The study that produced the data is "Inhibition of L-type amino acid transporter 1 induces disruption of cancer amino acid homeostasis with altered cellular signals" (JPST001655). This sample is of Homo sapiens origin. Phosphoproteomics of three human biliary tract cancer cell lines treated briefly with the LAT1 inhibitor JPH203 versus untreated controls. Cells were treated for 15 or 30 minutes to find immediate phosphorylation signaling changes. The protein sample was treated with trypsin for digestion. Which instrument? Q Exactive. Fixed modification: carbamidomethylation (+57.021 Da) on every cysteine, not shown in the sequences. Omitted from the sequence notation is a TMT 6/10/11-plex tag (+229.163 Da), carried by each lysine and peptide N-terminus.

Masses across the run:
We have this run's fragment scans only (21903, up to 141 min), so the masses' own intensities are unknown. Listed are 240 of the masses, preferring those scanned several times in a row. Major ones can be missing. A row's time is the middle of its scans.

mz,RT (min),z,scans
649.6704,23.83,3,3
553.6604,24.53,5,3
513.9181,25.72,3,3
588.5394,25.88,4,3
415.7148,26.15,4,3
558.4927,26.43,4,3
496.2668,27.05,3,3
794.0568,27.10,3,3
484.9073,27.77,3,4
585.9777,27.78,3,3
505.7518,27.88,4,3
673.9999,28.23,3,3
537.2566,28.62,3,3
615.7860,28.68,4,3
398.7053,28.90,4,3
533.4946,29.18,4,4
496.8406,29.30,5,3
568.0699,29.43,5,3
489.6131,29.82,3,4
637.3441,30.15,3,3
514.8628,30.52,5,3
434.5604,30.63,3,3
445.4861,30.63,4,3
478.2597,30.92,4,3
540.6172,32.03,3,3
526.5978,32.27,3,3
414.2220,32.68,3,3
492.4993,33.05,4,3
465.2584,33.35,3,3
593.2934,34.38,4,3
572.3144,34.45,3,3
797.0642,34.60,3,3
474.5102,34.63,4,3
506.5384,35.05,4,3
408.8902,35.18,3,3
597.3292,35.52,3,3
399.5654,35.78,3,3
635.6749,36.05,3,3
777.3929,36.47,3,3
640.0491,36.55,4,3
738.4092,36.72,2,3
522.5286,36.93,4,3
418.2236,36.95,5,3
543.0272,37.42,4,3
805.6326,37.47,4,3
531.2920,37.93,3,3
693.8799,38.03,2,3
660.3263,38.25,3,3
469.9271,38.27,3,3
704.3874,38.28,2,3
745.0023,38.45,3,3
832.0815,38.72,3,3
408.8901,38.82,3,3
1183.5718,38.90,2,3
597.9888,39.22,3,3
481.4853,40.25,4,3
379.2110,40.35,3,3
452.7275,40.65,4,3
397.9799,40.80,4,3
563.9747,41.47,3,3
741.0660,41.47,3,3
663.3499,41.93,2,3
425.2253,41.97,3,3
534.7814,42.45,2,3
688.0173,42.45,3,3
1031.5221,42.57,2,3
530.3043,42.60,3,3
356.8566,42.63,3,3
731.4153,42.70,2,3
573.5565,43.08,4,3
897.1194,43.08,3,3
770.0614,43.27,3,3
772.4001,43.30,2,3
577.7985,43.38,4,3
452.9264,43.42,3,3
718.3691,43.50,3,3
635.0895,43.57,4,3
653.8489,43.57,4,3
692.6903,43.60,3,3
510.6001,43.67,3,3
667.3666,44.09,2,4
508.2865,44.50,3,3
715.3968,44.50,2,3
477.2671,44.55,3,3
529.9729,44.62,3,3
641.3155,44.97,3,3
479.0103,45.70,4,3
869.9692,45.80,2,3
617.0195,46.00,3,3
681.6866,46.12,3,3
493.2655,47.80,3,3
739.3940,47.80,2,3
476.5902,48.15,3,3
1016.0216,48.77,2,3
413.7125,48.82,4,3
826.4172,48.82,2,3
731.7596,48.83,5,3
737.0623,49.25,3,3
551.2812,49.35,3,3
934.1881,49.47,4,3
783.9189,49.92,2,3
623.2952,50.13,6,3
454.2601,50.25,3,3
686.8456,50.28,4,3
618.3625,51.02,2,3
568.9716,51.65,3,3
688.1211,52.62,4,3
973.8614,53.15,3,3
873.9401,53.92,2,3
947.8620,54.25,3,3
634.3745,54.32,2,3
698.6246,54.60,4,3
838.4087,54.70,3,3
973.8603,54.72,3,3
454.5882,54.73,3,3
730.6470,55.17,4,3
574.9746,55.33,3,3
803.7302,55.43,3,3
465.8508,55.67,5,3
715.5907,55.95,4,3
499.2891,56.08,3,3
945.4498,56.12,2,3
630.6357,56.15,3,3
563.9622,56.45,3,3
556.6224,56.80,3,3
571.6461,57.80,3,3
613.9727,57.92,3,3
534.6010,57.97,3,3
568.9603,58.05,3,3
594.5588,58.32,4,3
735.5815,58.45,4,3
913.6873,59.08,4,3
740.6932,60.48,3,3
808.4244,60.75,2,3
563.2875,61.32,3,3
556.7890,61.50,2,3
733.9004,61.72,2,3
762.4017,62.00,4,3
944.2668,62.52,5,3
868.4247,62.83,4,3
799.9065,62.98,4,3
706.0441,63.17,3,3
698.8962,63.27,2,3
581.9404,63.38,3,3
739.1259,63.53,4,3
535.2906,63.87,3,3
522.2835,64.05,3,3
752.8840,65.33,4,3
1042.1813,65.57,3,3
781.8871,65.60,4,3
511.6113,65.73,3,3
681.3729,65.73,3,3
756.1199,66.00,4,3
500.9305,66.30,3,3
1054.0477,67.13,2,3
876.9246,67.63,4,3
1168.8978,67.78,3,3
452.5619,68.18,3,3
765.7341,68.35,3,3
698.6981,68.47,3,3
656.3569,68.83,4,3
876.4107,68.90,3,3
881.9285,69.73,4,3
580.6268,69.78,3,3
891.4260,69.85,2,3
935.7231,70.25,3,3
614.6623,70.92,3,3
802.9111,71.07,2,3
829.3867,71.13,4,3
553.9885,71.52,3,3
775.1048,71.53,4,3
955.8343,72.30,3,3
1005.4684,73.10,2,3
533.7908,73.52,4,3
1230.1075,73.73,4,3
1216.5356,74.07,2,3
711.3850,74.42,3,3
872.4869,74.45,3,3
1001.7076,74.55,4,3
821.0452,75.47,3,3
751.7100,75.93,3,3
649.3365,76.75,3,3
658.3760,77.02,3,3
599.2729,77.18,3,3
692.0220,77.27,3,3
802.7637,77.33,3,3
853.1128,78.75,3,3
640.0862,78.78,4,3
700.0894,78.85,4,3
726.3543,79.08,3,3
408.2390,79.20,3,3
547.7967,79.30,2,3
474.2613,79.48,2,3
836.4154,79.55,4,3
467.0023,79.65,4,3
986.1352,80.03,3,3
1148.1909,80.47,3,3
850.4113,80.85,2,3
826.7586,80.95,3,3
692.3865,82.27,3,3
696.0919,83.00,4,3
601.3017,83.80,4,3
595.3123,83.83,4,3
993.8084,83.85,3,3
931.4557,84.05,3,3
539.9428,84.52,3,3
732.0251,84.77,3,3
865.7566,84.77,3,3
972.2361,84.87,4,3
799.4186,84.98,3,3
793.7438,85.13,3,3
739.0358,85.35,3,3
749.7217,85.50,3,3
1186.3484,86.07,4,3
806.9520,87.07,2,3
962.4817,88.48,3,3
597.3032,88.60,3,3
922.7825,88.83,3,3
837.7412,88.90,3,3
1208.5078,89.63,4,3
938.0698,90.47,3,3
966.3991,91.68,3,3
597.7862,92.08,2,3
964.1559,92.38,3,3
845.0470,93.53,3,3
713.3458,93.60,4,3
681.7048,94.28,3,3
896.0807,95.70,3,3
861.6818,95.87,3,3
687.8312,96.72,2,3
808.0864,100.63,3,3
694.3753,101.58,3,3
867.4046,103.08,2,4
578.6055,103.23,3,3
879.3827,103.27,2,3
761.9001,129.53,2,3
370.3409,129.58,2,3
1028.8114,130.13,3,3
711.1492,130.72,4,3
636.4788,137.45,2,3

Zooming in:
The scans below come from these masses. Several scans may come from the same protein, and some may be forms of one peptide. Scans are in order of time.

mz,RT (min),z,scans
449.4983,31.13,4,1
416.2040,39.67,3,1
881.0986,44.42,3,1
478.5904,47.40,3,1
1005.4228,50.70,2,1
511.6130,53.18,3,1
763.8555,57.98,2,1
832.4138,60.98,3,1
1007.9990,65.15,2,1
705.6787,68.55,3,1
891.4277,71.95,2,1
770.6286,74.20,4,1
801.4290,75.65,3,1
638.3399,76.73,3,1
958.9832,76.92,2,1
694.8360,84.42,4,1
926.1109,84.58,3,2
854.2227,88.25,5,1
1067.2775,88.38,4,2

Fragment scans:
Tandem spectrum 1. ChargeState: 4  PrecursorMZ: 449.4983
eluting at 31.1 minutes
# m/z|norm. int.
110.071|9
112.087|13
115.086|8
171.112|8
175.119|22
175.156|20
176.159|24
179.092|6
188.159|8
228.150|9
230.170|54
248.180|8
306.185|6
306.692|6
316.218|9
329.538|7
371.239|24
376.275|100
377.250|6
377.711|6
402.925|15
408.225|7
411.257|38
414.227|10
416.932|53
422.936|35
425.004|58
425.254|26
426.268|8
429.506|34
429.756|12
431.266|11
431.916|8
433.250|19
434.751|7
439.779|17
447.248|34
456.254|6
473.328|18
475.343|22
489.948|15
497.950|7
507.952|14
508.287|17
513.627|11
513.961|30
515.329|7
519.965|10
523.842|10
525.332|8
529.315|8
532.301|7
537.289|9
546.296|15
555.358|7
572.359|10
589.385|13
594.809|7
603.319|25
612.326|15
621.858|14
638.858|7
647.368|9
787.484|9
What each peak is: {"376.275": "y_1 +K", "475.343": "y_2 +V", "589.385": "y_3 +N", "787.484": "y_5 +PT", "529.315": "y_7++ +NR", "621.858": "y_9++ +GQ", "572.359": "y_3-NH3", "228.150": "b_2-H3PO4++", "377.711": "b_5-H3PO4++", "425.004": "parent-H3PO4++++", "112.087": "imm R-NH3", "230.170": "tag ion", "425.254": "parent-H3PO4++++ isotope"}
Possible peptides:
#1 S[+79.9663]RGQNRPTNVK - 0.99
Source protein: Isoform 2 of Protein LSM14 homolog B (LSM14B, Q9BX40-2) (or a close relative)

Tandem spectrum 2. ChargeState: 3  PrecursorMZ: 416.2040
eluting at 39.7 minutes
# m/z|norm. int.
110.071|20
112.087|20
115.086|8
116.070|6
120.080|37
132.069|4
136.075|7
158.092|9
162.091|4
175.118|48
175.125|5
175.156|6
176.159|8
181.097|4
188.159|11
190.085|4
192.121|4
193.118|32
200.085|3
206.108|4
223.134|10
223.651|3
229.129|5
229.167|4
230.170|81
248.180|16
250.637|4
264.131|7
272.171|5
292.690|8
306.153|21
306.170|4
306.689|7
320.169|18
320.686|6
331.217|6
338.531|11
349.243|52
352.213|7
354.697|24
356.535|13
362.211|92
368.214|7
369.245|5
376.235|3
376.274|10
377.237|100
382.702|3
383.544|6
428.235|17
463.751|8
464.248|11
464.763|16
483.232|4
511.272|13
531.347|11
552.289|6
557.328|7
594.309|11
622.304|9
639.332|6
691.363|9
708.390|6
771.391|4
What each peak is: {"175.118": "y_1 +R", "331.217": "y_2 +R", "223.134": "y_3++ +N", "377.237": "b_1 +F", "158.092": "y_1-NH3", "428.235": "y_3-NH3", "557.328": "b_3-H3PO4", "349.243": "a_1", "383.544": "parent-H3PO4+++", "112.087": "imm R-NH3", "120.080": "imm F", "230.170": "tag ion"}
Possible peptides:
#1 FPT[+79.9663]M[+15.9949]NRR - 0.99
Source protein: Protein kinase C delta type (PRKCD, Q05655)

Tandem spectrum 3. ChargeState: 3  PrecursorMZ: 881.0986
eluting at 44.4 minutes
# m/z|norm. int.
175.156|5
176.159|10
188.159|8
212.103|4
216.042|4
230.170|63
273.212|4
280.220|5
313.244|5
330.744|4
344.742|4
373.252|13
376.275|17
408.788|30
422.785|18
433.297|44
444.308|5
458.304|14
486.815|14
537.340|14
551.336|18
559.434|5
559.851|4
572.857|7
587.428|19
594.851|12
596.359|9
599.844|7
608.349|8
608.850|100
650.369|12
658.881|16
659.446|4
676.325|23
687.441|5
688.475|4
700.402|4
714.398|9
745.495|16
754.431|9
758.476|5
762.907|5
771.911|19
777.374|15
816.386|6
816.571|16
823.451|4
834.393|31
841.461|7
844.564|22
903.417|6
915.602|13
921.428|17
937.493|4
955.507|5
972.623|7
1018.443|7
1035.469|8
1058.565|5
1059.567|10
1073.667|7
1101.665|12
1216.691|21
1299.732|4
What each peak is: {"376.275": "y_1 +K", "433.297": "y_2 +G", "676.325": "y_3 +Y[+79.9663]", "777.374": "y_4 +T", "834.393": "y_5 +G", "921.428": "y_6 +S", "1035.469": "y_7 +N", "587.428": "b_1 +K", "688.475": "b_2 +T", "344.742": "b_2++", "745.495": "b_3 +G", "373.252": "b_3++", "844.564": "b_4 +V", "422.785": "b_4++", "915.602": "b_5 +A", "458.304": "b_5++", "972.623": "b_6 +G", "486.815": "b_6++", "1101.665": "b_7 +E", "551.336": "b_7++", "1216.691": "b_8 +D", "608.850": "b_8++", "816.386": "y_5-H2O", "903.417": "y_6-H2O", "1018.443": "y_7-NH3", "599.844": "b_8-H2O++", "1299.732": "b_9-CH4SO", "559.434": "a_1", "816.571": "a_4", "1073.667": "a_7", "216.042": "imm Y(ph)", "230.170": "tag ion"}
Possible peptides:
#1 KTGVAGEDM[+15.9949]QDNSGTY[+79.9663]GK - 0.95
Source protein: Protein kinase C delta type (PRKCD, Q05655)

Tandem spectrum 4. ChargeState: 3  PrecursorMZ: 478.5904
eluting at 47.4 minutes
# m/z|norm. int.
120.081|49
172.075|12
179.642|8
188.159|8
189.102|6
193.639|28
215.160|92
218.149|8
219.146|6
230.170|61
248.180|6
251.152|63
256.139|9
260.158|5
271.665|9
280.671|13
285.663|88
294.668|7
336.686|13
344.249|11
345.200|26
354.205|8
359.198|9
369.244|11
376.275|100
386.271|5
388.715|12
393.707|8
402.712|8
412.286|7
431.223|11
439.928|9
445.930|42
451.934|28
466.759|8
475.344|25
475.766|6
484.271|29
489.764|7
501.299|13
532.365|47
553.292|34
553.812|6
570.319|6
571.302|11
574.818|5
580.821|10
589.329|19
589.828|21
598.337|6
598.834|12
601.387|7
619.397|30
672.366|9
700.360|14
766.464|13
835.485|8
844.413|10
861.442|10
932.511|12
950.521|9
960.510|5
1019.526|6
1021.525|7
What each peak is: {"376.275": "y_1 +K", "475.344": "y_2 +V", "532.365": "y_3 +G", "619.397": "y_4 +S", "766.464": "y_5 +F", "386.271": "b_1 +R", "193.639": "b_1++", "501.299": "b_2 +D", "251.152": "b_2++", "601.387": "y_4-H2O", "835.485": "y_6-H3PO4", "950.521": "y_7-H3PO4", "484.271": "b_2-NH3", "570.319": "b_3-H3PO4", "285.663": "b_3-H3PO4++", "359.198": "b_4-H3PO4++", "402.712": "b_5-H3PO4++", "861.442": "b_6-H3PO4", "431.223": "b_6-H3PO4++", "960.510": "b_7-H3PO4", "445.930": "parent-H3PO4+++", "120.081": "imm F", "230.170": "tag ion"}
Possible peptides:
#1 RDS[+79.9663]FSGVK - 0.99
Source protein: AT-rich interactive domain-containing protein 5B (ARID5B, Q14865)

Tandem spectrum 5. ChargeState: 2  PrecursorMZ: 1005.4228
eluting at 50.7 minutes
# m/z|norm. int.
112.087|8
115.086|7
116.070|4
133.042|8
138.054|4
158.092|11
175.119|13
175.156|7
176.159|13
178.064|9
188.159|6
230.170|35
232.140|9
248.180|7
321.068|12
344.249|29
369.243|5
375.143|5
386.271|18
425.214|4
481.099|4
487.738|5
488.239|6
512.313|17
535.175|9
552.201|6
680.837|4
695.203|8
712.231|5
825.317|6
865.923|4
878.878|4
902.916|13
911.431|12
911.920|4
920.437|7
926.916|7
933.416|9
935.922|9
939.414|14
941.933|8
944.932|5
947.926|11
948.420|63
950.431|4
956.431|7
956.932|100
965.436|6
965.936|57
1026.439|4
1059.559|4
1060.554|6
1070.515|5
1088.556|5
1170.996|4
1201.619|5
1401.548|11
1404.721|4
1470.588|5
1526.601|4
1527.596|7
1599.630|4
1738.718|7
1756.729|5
What each peak is: {"175.119": "y_1 +R", "232.140": "y_2 +G", "552.201": "y_4 +CC", "712.231": "y_5 +C", "825.317": "y_6 +L", "386.271": "b_1 +R", "158.092": "y_1-NH3", "375.143": "y_3-NH3", "535.175": "y_4-NH3", "695.203": "y_5-NH3", "1526.601": "y_14-H3PO4", "512.313": "b_3-H3PO4", "487.738": "b_8-H3PO4++", "680.837": "b_11-H3PO4++", "956.431": "parent-H3PO4++", "112.087": "imm R-NH3", "133.042": "imm C(cam)", "230.170": "tag ion", "1527.596": "y_14-H3PO4 isotope"}
Possible peptides:
#1 RGS[+79.9663]GSACSLLCCCGR - 0.50
#2 RGSGSACS[+79.9663]LLCCCGR - 0.25
#3 RGSGS[+79.9663]ACSLLCCCGR - 0.20
Source protein: Mucolipin-1 (MCOLN1, Q9GZU1)

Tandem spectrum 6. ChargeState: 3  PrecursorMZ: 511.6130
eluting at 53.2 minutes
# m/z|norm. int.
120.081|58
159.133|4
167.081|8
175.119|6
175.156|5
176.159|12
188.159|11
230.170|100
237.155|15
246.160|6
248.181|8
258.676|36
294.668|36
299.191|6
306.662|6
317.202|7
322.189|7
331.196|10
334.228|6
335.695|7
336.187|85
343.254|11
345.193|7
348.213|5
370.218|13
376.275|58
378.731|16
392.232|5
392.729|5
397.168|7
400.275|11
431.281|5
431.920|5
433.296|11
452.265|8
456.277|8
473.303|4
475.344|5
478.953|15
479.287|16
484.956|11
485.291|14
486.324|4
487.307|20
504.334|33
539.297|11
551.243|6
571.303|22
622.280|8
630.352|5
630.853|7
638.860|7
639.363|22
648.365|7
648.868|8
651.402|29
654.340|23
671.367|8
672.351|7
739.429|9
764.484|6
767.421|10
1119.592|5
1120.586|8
What each peak is: {"376.275": "y_1 +K", "504.334": "y_2 +Q", "651.402": "y_3 +F", "764.484": "y_4 +I", "317.202": "b_1 +S", "473.303": "b_2 +R", "237.155": "b_2++", "294.668": "b_3++ +D", "486.324": "y_2-H2O", "487.307": "y_2-NH3", "456.277": "b_2-NH3", "571.303": "b_3-NH3", "671.367": "b_4-H3PO4", "336.187": "b_4-H3PO4++", "392.729": "b_5-H3PO4++", "478.953": "parent-H3PO4+++", "120.081": "imm F", "230.170": "tag ion", "479.287": "parent-H3PO4+++ isotope"}
Possible peptides:
#1 SRDT[+79.9663]IFQK - 0.99
Source protein: Protein kinase C delta type (PRKCD, Q05655)

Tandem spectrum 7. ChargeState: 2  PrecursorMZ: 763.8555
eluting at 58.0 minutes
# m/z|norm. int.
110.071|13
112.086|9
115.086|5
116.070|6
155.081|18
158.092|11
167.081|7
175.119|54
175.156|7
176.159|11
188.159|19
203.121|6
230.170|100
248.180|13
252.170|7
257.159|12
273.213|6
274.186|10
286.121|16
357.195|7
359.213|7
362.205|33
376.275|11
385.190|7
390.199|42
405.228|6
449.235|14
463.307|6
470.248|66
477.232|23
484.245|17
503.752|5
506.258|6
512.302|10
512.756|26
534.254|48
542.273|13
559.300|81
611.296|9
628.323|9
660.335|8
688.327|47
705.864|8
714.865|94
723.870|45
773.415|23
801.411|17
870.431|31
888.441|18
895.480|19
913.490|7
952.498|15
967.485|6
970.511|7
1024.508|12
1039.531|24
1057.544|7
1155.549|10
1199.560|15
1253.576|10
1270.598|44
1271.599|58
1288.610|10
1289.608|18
What each peak is: {"175.119": "y_1 +R", "274.186": "y_2 +V", "405.228": "y_3 +M", "559.300": "y_5 +PG", "390.199": "b_1 +C", "477.232": "b_2 +S", "534.254": "b_3 +G", "688.327": "b_5 +PG", "801.411": "b_6 +L", "158.092": "y_1-NH3", "257.159": "y_2-NH3", "542.273": "y_5-NH3", "628.323": "y_6-H3PO4", "895.480": "y_9-H3PO4", "952.498": "y_10-H3PO4", "1039.531": "y_11-H3PO4", "870.431": "b_7-H3PO4", "967.485": "b_8-H3PO4", "1024.508": "b_9-H3PO4", "1155.549": "b_10-H3PO4", "362.205": "a_1", "449.235": "a_2", "506.258": "a_3", "660.335": "a_5", "773.415": "a_6", "714.865": "parent-H3PO4++", "155.081": "internal GP", "286.121": "internal PGM", "385.190": "internal PGMV", "112.086": "imm R-NH3", "230.170": "tag ion"}
Possible peptides:
#1 CSGPGLS[+79.9663]PGMVR - 0.99
Source protein: Filamin-A (FLNA, P21333)

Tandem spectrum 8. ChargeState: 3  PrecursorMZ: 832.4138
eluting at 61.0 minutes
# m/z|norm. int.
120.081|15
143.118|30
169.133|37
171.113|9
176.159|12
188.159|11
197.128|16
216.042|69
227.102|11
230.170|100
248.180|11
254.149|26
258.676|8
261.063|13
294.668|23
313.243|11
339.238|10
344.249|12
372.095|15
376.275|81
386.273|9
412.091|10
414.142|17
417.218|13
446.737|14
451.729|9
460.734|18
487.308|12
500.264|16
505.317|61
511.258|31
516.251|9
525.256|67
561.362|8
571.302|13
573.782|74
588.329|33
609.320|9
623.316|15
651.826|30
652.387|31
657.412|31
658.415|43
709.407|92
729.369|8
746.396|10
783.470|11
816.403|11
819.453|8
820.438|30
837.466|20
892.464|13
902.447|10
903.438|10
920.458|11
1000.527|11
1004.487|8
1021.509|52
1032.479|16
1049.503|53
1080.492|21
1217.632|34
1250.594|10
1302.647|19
What each peak is: {"376.275": "y_1 +K", "505.317": "y_2 +E", "652.387": "y_3 +F", "709.407": "y_4 +G", "837.466": "y_5 +Q", "1080.492": "y_6 +Y[+79.9663]", "1250.594": "y_8 +GI", "386.273": "b_1 +R", "588.329": "b_3 +SD", "294.668": "b_3++", "746.396": "b_5 +SA", "417.218": "b_6++ +S", "920.458": "b_7 +S", "460.734": "b_7++", "1049.503": "b_8 +E", "525.256": "b_8++", "573.782": "b_9++ +P", "623.316": "b_10++ +V", "1302.647": "b_11 +G", "651.826": "b_11++", "487.308": "y_2-H2O", "819.453": "y_5-H2O", "820.438": "y_5-NH3", "571.302": "b_3-NH3", "729.369": "b_5-NH3", "816.403": "b_6-NH3", "902.447": "b_7-H2O", "903.438": "b_7-NH3", "451.729": "b_7-H2O++", "1032.479": "b_8-NH3", "516.251": "b_8-H2O++", "892.464": "a_7", "1021.509": "a_8", "143.118": "internal GI-CO", "169.133": "internal PV-CO", "171.113": "internal GI", "197.128": "internal PV", "227.102": "internal EP", "254.149": "internal PVG", "372.095": "internal Y[+79.9663]Q", "414.142": "internal GIY[+79.9663]", "120.081": "imm F", "216.042": "imm Y(ph)", "230.170": "tag ion"}
Possible peptides:
#1 RSDSASSEPVGIY[+79.9663]QGFEK - 0.99
Source protein: Protein kinase C delta type (PRKCD, Q05655)

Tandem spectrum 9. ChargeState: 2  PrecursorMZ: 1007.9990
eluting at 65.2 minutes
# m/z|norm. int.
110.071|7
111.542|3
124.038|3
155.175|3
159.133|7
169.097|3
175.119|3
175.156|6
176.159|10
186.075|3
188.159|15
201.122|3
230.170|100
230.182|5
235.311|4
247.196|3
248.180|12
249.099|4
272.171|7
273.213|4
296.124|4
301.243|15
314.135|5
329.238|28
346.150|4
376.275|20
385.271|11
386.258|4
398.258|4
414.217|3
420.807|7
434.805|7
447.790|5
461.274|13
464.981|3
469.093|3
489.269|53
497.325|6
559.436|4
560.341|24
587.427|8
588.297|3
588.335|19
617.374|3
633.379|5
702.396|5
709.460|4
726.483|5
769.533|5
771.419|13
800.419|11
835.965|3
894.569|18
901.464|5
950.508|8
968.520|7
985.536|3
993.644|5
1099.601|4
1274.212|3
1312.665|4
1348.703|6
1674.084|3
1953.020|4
What each peak is: {"376.275": "y_1 +K", "633.379": "y_3 +QE", "329.238": "b_1 +V", "489.269": "b_2 +C", "588.335": "b_3 +V", "800.419": "b_5 +PD", "901.464": "b_6 +T", "702.396": "y_4-H3PO4", "301.243": "a_1", "461.274": "a_2", "560.341": "a_3", "296.124": "internal PDT-H2O", "314.135": "internal PDT", "230.170": "tag ion"}
Possible peptides:
#1 VCVPDTLNSS[+79.9663]QEK - 0.90
#2 VCVPDTLNS[+79.9663]SQEK - 0.10
Source protein: Kinesin-like protein KIF20B (KIF20B, Q96Q89)

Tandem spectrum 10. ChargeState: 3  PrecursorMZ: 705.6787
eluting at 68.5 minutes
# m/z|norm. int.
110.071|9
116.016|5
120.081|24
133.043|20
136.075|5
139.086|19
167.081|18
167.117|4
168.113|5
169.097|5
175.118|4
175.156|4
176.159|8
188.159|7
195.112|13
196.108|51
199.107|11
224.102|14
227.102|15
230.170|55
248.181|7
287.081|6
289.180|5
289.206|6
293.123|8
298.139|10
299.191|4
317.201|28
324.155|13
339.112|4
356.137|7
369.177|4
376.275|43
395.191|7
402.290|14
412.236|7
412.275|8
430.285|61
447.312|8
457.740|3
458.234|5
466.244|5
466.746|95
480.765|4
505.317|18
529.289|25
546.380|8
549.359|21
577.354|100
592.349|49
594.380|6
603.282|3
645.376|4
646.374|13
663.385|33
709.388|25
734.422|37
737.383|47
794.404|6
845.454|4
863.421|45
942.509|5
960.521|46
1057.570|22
What each peak is: {"376.275": "y_1 +K", "505.317": "y_2 +E", "592.349": "y_3 +S", "663.385": "y_4 +A", "734.422": "y_5 +A", "960.521": "y_7 +PE", "480.765": "y_7++", "1057.570": "y_8 +P", "529.289": "y_8++", "317.201": "b_1 +S", "430.285": "b_2 +L", "577.354": "b_3 +F", "737.383": "b_4 +C", "794.404": "b_5 +G", "645.376": "y_4-H2O", "845.454": "y_6-H2O", "942.509": "y_7-H2O", "412.275": "b_2-H2O", "863.421": "b_6-H3PO4", "289.206": "a_1", "402.290": "a_2", "549.359": "a_3", "709.388": "a_4", "167.117": "internal PP-CO", "195.112": "internal PP", "199.107": "internal PE-CO", "227.102": "internal PE", "298.139": "internal PEA", "324.155": "internal PPE", "369.177": "internal PEAA", "395.191": "internal PPEA", "120.081": "imm F", "133.043": "imm C(cam)", "230.170": "tag ion"}
Possible peptides:
#1 SLFCGS[+79.9663]PPPEAASEK - 0.99
Source protein: Chloride channel protein 2 (CLCN2, P51788)

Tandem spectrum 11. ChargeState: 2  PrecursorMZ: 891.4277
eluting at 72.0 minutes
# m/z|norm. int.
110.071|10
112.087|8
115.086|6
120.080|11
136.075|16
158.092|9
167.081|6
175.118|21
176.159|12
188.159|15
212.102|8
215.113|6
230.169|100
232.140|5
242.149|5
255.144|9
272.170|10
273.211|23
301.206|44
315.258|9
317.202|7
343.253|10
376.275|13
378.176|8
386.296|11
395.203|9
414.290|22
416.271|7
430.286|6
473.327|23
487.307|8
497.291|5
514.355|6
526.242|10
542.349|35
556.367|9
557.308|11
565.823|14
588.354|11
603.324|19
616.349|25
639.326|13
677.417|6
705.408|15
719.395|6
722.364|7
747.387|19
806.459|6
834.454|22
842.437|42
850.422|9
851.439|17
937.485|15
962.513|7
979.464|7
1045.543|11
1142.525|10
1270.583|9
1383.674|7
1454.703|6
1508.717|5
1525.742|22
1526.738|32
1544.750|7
What each peak is: {"175.118": "y_1 +R", "232.140": "y_2 +G", "395.203": "y_3 +Y", "526.242": "y_4 +M", "639.326": "y_5 +L", "301.206": "b_1 +A", "414.290": "b_2 +L", "542.349": "b_3 +Q", "705.408": "b_4 +Y", "834.454": "b_5 +E", "962.513": "b_6 +Q", "158.092": "y_1-NH3", "215.113": "y_2-NH3", "378.176": "y_3-NH3", "722.364": "y_6-H3PO4", "850.422": "y_7-H3PO4", "979.464": "y_8-H3PO4", "1142.525": "y_9-H3PO4", "1270.583": "y_10-H3PO4", "1383.674": "y_11-H3PO4", "1045.543": "b_7-H3PO4", "273.211": "a_1", "386.296": "a_2", "514.355": "a_3", "677.417": "a_4", "806.459": "a_5", "842.437": "parent-H3PO4++", "242.149": "internal LQ", "112.087": "imm R-NH3", "136.075": "imm Y", "230.169": "tag ion"}
Possible peptides:
#1 ALQYEQT[+79.9663]LMYGR - 0.99
Source protein: Chloride channel protein 2 (CLCN2, P51788)

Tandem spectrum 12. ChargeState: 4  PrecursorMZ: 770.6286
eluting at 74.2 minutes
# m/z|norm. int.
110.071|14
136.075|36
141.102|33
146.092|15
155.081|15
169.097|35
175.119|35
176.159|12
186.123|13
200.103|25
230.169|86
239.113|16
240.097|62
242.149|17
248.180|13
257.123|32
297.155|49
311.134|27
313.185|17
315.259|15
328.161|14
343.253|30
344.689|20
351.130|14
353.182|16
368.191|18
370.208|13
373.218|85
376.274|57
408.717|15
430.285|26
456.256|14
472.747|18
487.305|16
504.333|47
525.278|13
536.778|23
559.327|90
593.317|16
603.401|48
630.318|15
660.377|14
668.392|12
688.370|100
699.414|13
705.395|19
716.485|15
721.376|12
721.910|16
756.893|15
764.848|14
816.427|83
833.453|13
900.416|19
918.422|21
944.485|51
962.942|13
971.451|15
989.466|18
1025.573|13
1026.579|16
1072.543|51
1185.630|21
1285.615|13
What each peak is: {"175.119": "y_1 +R", "373.218": "y_3 +PT", "343.253": "b_1 +I", "430.285": "b_2 +S", "559.327": "b_3 +E", "688.370": "b_4 +E", "816.427": "b_5 +Q", "944.485": "b_6 +Q", "1072.543": "b_7 +Q", "1185.630": "b_8 +L", "456.256": "y_4-H3PO4", "630.318": "y_6-H3PO4", "918.422": "y_9-H3PO4", "989.466": "y_10-H3PO4", "1285.615": "y_13-H3PO4", "315.259": "a_1", "660.377": "a_4", "297.155": "internal PAQ", "313.185": "internal QAL", "328.161": "internal QQA", "368.191": "internal APAQ", "370.208": "internal QQL", "230.169": "tag ion"}
Possible peptides:
#1 ISEEQQQLQQALAPAQASSNSST[+79.9663]PTR - 0.95
Source protein: Golgin subfamily A member 4 (GOLGA4, Q13439)

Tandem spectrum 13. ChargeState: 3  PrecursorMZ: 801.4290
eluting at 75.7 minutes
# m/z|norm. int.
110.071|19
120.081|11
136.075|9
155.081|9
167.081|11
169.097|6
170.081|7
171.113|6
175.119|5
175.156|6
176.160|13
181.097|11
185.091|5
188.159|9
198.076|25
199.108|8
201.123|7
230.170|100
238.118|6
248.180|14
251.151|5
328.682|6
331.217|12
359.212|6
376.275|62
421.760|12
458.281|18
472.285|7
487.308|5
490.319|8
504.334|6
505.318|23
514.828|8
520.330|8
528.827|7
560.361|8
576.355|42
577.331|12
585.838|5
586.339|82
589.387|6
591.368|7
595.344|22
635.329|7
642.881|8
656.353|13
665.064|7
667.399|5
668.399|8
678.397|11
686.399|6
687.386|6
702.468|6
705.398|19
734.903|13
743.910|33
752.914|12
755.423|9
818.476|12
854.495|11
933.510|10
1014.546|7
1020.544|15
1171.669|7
What each peak is: {"376.275": "y_1 +K", "505.318": "y_2 +E", "576.355": "y_3 +A", "705.398": "y_4 +E", "818.476": "y_5 +L", "933.510": "y_6 +D", "1020.544": "y_7 +S", "359.212": "b_1 +E", "635.329": "b_7++", "487.308": "y_2-H2O", "687.386": "y_4-H2O", "421.760": "b_4-H3PO4++", "472.285": "b_5-H3PO4++", "528.827": "b_6-H3PO4++", "1171.669": "b_7-H3PO4", "586.339": "b_7-H3PO4++", "642.881": "b_8-H3PO4++", "686.399": "b_9-H3PO4++", "743.910": "b_10-H3PO4++", "331.217": "a_1", "201.123": "internal LS", "230.170": "tag ion"}
Possible peptides:
#1 EKGS[+79.9663]TLDLSDLEAEK - 0.95
Source protein: Stearoyl-CoA desaturase (SCD, O00767)

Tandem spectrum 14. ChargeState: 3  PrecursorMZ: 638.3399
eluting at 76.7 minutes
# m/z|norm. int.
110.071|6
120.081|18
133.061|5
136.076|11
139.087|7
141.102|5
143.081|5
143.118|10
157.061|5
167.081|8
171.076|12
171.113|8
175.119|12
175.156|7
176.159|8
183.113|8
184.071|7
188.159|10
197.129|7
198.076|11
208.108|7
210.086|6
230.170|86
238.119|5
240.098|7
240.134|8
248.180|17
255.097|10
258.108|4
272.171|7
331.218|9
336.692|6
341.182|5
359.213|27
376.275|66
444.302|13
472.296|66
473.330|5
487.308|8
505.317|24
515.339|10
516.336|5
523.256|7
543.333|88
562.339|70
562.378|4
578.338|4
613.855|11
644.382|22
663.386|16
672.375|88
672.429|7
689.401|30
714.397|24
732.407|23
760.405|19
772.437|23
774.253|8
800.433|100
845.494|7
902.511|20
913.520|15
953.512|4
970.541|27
What each peak is: {"376.275": "y_1 +K", "505.317": "y_2 +E", "562.339": "y_3 +G", "663.386": "y_4 +T", "359.213": "b_1 +E", "472.296": "b_2 +L", "543.333": "b_3 +A", "672.375": "b_4 +E", "800.433": "b_5 +Q", "913.520": "b_6 +L", "970.541": "b_7 +G", "487.308": "y_2-H2O", "732.407": "y_5-H3PO4", "845.494": "y_6-H3PO4", "902.511": "y_7-H3PO4", "953.512": "b_7-NH3", "331.218": "a_1", "444.302": "a_2", "515.339": "a_3", "644.382": "a_4", "772.437": "a_5", "143.118": "internal LG-CO", "171.113": "internal LG", "240.098": "internal EQ-H2O", "258.108": "internal EQ", "230.170": "tag ion"}
Possible peptides:
#1 ELAEQLGLS[+79.9663]TGEK - 0.98
Source protein: Eukaryotic translation initiation factor 3 subunit G (EIF3G, O75821)

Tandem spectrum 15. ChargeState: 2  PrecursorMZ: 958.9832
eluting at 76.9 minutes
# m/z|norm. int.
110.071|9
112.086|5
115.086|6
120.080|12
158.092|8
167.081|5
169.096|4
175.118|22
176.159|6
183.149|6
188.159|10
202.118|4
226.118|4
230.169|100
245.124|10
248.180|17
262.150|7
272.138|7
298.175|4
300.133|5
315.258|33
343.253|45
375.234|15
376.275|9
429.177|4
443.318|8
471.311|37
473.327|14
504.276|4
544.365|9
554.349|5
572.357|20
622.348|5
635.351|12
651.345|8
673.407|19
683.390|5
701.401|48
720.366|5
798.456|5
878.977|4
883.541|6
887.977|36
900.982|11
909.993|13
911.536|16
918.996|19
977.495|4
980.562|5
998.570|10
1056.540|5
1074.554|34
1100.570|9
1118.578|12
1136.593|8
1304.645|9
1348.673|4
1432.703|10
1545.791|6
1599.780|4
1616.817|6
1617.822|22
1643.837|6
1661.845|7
What each peak is: {"175.118": "y_1 +R", "262.150": "y_2 +S", "375.234": "y_3 +I", "504.276": "y_4 +E", "651.345": "y_5 +F", "343.253": "b_1 +L", "471.311": "b_2 +Q", "572.357": "b_3 +T", "701.401": "b_4 +E", "798.456": "b_5 +P", "911.536": "b_6 +L", "998.570": "b_7 +S", "158.092": "y_1-NH3", "245.124": "y_2-NH3", "720.366": "y_6-H3PO4", "1118.578": "y_10-H3PO4", "1348.673": "y_12-H3PO4", "554.349": "b_3-H2O", "683.390": "b_4-H2O", "980.562": "b_7-H2O", "315.258": "a_1", "443.318": "a_2", "544.365": "a_3", "673.407": "a_4", "883.541": "a_6", "909.993": "parent-H3PO4++", "298.175": "internal PLS", "112.086": "imm R-NH3", "120.080": "imm F", "230.169": "tag ion"}
Possible peptides:
#1 LQTEPLSTS[+79.9663]FEISR - 0.95
Source protein: Kinesin-like protein KIF20B (KIF20B, Q96Q89)

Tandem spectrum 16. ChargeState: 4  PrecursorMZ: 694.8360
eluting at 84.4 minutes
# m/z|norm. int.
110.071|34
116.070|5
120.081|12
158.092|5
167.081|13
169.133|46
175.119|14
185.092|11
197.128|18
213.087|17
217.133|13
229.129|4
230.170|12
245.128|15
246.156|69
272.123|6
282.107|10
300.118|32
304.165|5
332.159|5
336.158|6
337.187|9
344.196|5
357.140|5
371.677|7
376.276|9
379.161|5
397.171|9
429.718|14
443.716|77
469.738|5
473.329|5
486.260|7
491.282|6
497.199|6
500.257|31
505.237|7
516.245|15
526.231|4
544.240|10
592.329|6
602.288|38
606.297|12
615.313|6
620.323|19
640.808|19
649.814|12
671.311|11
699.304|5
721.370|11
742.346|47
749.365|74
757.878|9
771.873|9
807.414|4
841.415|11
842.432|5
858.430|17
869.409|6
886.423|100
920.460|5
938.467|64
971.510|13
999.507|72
What each peak is: {"175.119": "y_1 +R", "246.156": "y_2 +A", "505.237": "y_5 +SGD", "602.288": "y_6 +P", "491.282": "b_2 +FN", "620.323": "b_3 +E", "749.365": "b_4 +E", "886.423": "b_5 +H", "443.716": "b_5++", "999.507": "b_6 +I", "500.257": "b_6++", "606.297": "b_8++ +PD", "649.814": "b_9++ +S", "771.873": "b_11++ +PF", "158.092": "y_1-NH3", "229.129": "y_2-NH3", "671.311": "y_7-H3PO4", "336.158": "y_7-H3PO4++", "742.346": "y_8-H3PO4", "371.677": "y_8-H3PO4++", "841.415": "y_9-H3PO4", "938.467": "y_10-H3PO4", "469.738": "y_10-H3PO4++", "640.808": "b_9-H2O++", "592.329": "a_3", "721.370": "a_4", "858.430": "a_5", "971.510": "a_6", "167.081": "internal SP-H2O", "169.133": "internal VP-CO", "185.092": "internal SP", "197.128": "internal VP", "213.087": "internal PD", "217.133": "internal PF-CO", "245.128": "internal PF", "282.107": "internal PDS-H2O", "300.118": "internal PDS", "332.159": "internal SPF", "344.196": "internal PFV", "357.140": "internal PSGD", "397.171": "internal PDSP", "544.240": "internal PDSPF", "110.071": "imm H", "120.081": "imm F", "230.170": "tag ion"}
Possible peptides:
#1 FNEEHIPDSPFVVPVAS[+79.9663]PSGDAR - 0.99
Source protein: Filamin-A (FLNA, P21333)

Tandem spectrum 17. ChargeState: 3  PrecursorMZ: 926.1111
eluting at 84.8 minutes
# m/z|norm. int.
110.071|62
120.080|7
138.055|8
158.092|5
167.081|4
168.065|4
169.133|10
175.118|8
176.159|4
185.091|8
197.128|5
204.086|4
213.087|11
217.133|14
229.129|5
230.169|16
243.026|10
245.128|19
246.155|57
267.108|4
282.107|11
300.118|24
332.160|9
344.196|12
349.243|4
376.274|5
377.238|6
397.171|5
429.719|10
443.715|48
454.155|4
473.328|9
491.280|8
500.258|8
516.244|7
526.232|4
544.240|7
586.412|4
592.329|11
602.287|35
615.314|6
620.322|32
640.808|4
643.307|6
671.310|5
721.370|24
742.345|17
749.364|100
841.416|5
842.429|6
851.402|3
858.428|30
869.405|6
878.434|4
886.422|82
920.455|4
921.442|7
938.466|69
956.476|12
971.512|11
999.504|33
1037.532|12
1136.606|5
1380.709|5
The same neutral mass as scan 16, at another charge and at about the same time. Recurring here: scan 16's b_4, b_5, b_5++, b_6, b_6++, y_1, y_2 and y_6.
What each peak is: {"175.118": "y_1 +R", "246.155": "y_2 +A", "602.287": "y_6", "377.238": "b_1 +F", "491.280": "b_2 +N", "620.322": "b_3 +E", "749.364": "b_4 +E", "886.422": "b_5 +H", "443.715": "b_5++", "999.504": "b_6 +I", "500.258": "b_6++", "158.092": "y_1-NH3", "229.129": "y_2-NH3", "671.310": "y_7-H3PO4", "742.345": "y_8-H3PO4", "841.416": "y_9-H3PO4", "938.466": "y_10-H3PO4", "1037.532": "y_11-H3PO4", "1136.606": "y_12-H3PO4", "640.808": "b_9-H2O++", "349.243": "a_1", "592.329": "a_3", "721.370": "a_4", "858.428": "a_5", "971.512": "a_6", "167.081": "internal SP-H2O", "169.133": "internal VP-CO", "185.091": "internal SP", "197.128": "internal VP", "213.087": "internal PD", "217.133": "internal PF-CO", "245.128": "internal PF", "267.108": "internal EH", "282.107": "internal PDS-H2O", "300.118": "internal PDS", "332.160": "internal SPF", "344.196": "internal PFV", "397.171": "internal PDSP", "544.240": "internal PDSPF", "643.307": "internal PDSPFV", "110.071": "imm H", "120.080": "imm F", "230.169": "tag ion"}
Possible peptides:
#1 FNEEHIPDSPFVVPVAS[+79.9663]PSGDAR - 0.99
Source protein: Filamin-A (FLNA, P21333)

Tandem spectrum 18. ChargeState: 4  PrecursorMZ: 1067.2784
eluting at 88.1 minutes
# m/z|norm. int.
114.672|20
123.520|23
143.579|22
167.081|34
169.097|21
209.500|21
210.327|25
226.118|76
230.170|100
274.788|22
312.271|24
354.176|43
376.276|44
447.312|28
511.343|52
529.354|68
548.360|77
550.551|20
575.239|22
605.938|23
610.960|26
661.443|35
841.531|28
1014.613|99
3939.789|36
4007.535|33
What each peak is: none
Possible peptides: no peptide assigned

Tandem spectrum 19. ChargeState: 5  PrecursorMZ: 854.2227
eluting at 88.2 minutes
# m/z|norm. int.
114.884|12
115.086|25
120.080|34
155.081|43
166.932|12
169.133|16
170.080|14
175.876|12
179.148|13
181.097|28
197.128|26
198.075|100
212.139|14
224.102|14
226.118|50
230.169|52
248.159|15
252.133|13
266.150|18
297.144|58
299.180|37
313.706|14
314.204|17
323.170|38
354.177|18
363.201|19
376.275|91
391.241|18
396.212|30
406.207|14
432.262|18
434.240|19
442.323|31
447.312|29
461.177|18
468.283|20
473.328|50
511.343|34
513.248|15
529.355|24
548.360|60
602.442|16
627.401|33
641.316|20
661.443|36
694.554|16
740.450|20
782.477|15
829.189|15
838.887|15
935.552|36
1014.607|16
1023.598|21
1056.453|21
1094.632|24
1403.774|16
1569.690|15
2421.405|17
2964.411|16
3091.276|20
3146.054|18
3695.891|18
What each peak is: {"376.275": "y_1 +K", "447.312": "y_2 +A", "548.360": "y_3 +T", "661.443": "y_4 +L", "1014.607": "y_7 +PQQ", "442.323": "b_2 +LV", "529.355": "b_3 +S", "1023.598": "b_9", "1094.632": "b_10 +A", "511.343": "b_3-H2O", "266.150": "internal PPA", "323.170": "internal PQP", "354.177": "internal PQQ", "641.316": "internal PVSELD", "230.169": "tag ion"}
Possible peptides:
#1 LVSPPASAAASS[+79.9663]PSSS[+79.9663]PSPQPVSELDLSSEPQQLTAK selected as M+1 - 0.15
#2 LVSPPASAAASS[+79.9663]PSSSPS[+79.9663]PQPVSELDLSSEPQQLTAK selected as M+1 - 0.15
#3 LVSPPASAAASSPSSS[+79.9663]PS[+79.9663]PQPVSELDLSSEPQQLTAK selected as M+1 - 0.05
Source protein: Isoform 2 of Protein LSM14 homolog B (LSM14B, Q9BX40-2) (or a close relative), if the peptide is right

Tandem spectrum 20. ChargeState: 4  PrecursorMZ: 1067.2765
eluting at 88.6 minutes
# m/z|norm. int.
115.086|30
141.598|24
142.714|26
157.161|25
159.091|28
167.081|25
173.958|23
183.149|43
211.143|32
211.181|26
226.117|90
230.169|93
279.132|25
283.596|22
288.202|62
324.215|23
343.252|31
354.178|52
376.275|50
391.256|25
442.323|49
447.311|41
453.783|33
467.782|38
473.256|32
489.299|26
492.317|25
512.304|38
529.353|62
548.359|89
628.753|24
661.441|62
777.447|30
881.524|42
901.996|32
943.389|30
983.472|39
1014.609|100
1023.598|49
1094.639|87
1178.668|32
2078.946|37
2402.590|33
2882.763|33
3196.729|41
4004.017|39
What each peak is: {"376.275": "y_1 +K", "447.311": "y_2 +A", "548.359": "y_3 +T", "661.441": "y_4 +L", "1014.609": "y_7 +PQQ", "343.252": "b_1 +L", "442.323": "b_2 +V", "529.353": "b_3 +S", "881.524": "b_7", "1023.598": "b_9 +AA", "1094.639": "b_10 +A", "354.178": "internal PQQ", "230.169": "tag ion"}
Possible peptides:
#1 LVSPPASAAASS[+79.9663]PSSS[+79.9663]PSPQPVSELDLSSEPQQLTAK - 0.15
#2 LVSPPASAAASS[+79.9663]PSSSPS[+79.9663]PQPVSELDLSSEPQQLTAK - 0.15
#3 LVSPPASAAASSPSSS[+79.9663]PS[+79.9663]PQPVSELDLSSEPQQLTAK - 0.10
Source protein: Isoform 2 of Protein LSM14 homolog B (LSM14B, Q9BX40-2) (or a close relative), if the peptide is right

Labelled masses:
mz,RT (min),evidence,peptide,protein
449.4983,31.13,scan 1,S[+79.9663]RGQNRPTNVK,LSM14B (or a close relative)
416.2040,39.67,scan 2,FPT[+79.9663]M[+15.9949]NRR,PRKCD
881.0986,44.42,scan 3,KTGVAGEDM[+15.9949]QDNSGTY[+79.9663]GK,PRKCD
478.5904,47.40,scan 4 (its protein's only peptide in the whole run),RDS[+79.9663]FSGVK,ARID5B (rests on one peptide)
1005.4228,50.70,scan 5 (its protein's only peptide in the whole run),RGS[+79.9663]GSACSLLCCCGR (site uncertain),MCOLN1 (rests on one peptide)
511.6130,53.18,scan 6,SRDT[+79.9663]IFQK,PRKCD
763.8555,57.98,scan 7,CSGPGLS[+79.9663]PGMVR,FLNA
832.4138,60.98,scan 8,RSDSASSEPVGIY[+79.9663]QGFEK,PRKCD
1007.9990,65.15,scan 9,VCVPDTLNSS[+79.9663]QEK (site uncertain),KIF20B
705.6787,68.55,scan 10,SLFCGS[+79.9663]PPPEAASEK,CLCN2
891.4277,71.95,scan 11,ALQYEQT[+79.9663]LMYGR,CLCN2
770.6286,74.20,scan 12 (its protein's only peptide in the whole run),ISEEQQQLQQALAPAQASSNSST[+79.9663]PTR,GOLGA4 (rests on one peptide)
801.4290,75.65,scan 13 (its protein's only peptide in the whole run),EKGS[+79.9663]TLDLSDLEAEK,SCD (rests on one peptide)
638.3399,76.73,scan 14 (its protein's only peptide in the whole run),ELAEQLGLS[+79.9663]TGEK,EIF3G (rests on one peptide)
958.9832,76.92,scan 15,LQTEPLSTS[+79.9663]FEISR,KIF20B
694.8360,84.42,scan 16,FNEEHIPDSPFVVPVAS[+79.9663]PSGDAR,FLNA
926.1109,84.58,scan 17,FNEEHIPDSPFVVPVAS[+79.9663]PSGDAR,FLNA
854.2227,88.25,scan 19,LVSPPASAAASS[+79.9663]PSSS[+79.9663]PSPQPVSELDLSSEPQQLTAK selected as M+1 (only a guess),"LSM14B (or a close relative), if the peptide is right"
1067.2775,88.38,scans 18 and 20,LVSPPASAAASS[+79.9663]PSSS[+79.9663]PSPQPVSELDLSSEPQQLTAK (only a guess),"LSM14B (or a close relative), if the peptide is right"

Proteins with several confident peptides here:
- Scans 2, 3, 6 and 8: 4 peptides of Protein kinase C delta type (PRKCD, Q05655). These scans cover residues 139-145, 215-222 and 301-336 of its 676 residues.
- Scans 7, 16 and 17: 2 peptides of Filamin-A (FLNA, P21333). These scans cover residues 1453-1464 and 2311-2333 of its 2647 residues.
- Scans 9 and 15: 2 peptides of Kinesin-like protein KIF20B (KIF20B, Q96Q89). These scans cover residues 479-491 and 1580-1593 of its 1820 residues.
- Scans 10 and 11: 2 peptides of Chloride channel protein 2 (CLCN2, P51788). These scans cover residues 14-25 and 726-740 of its 898 residues.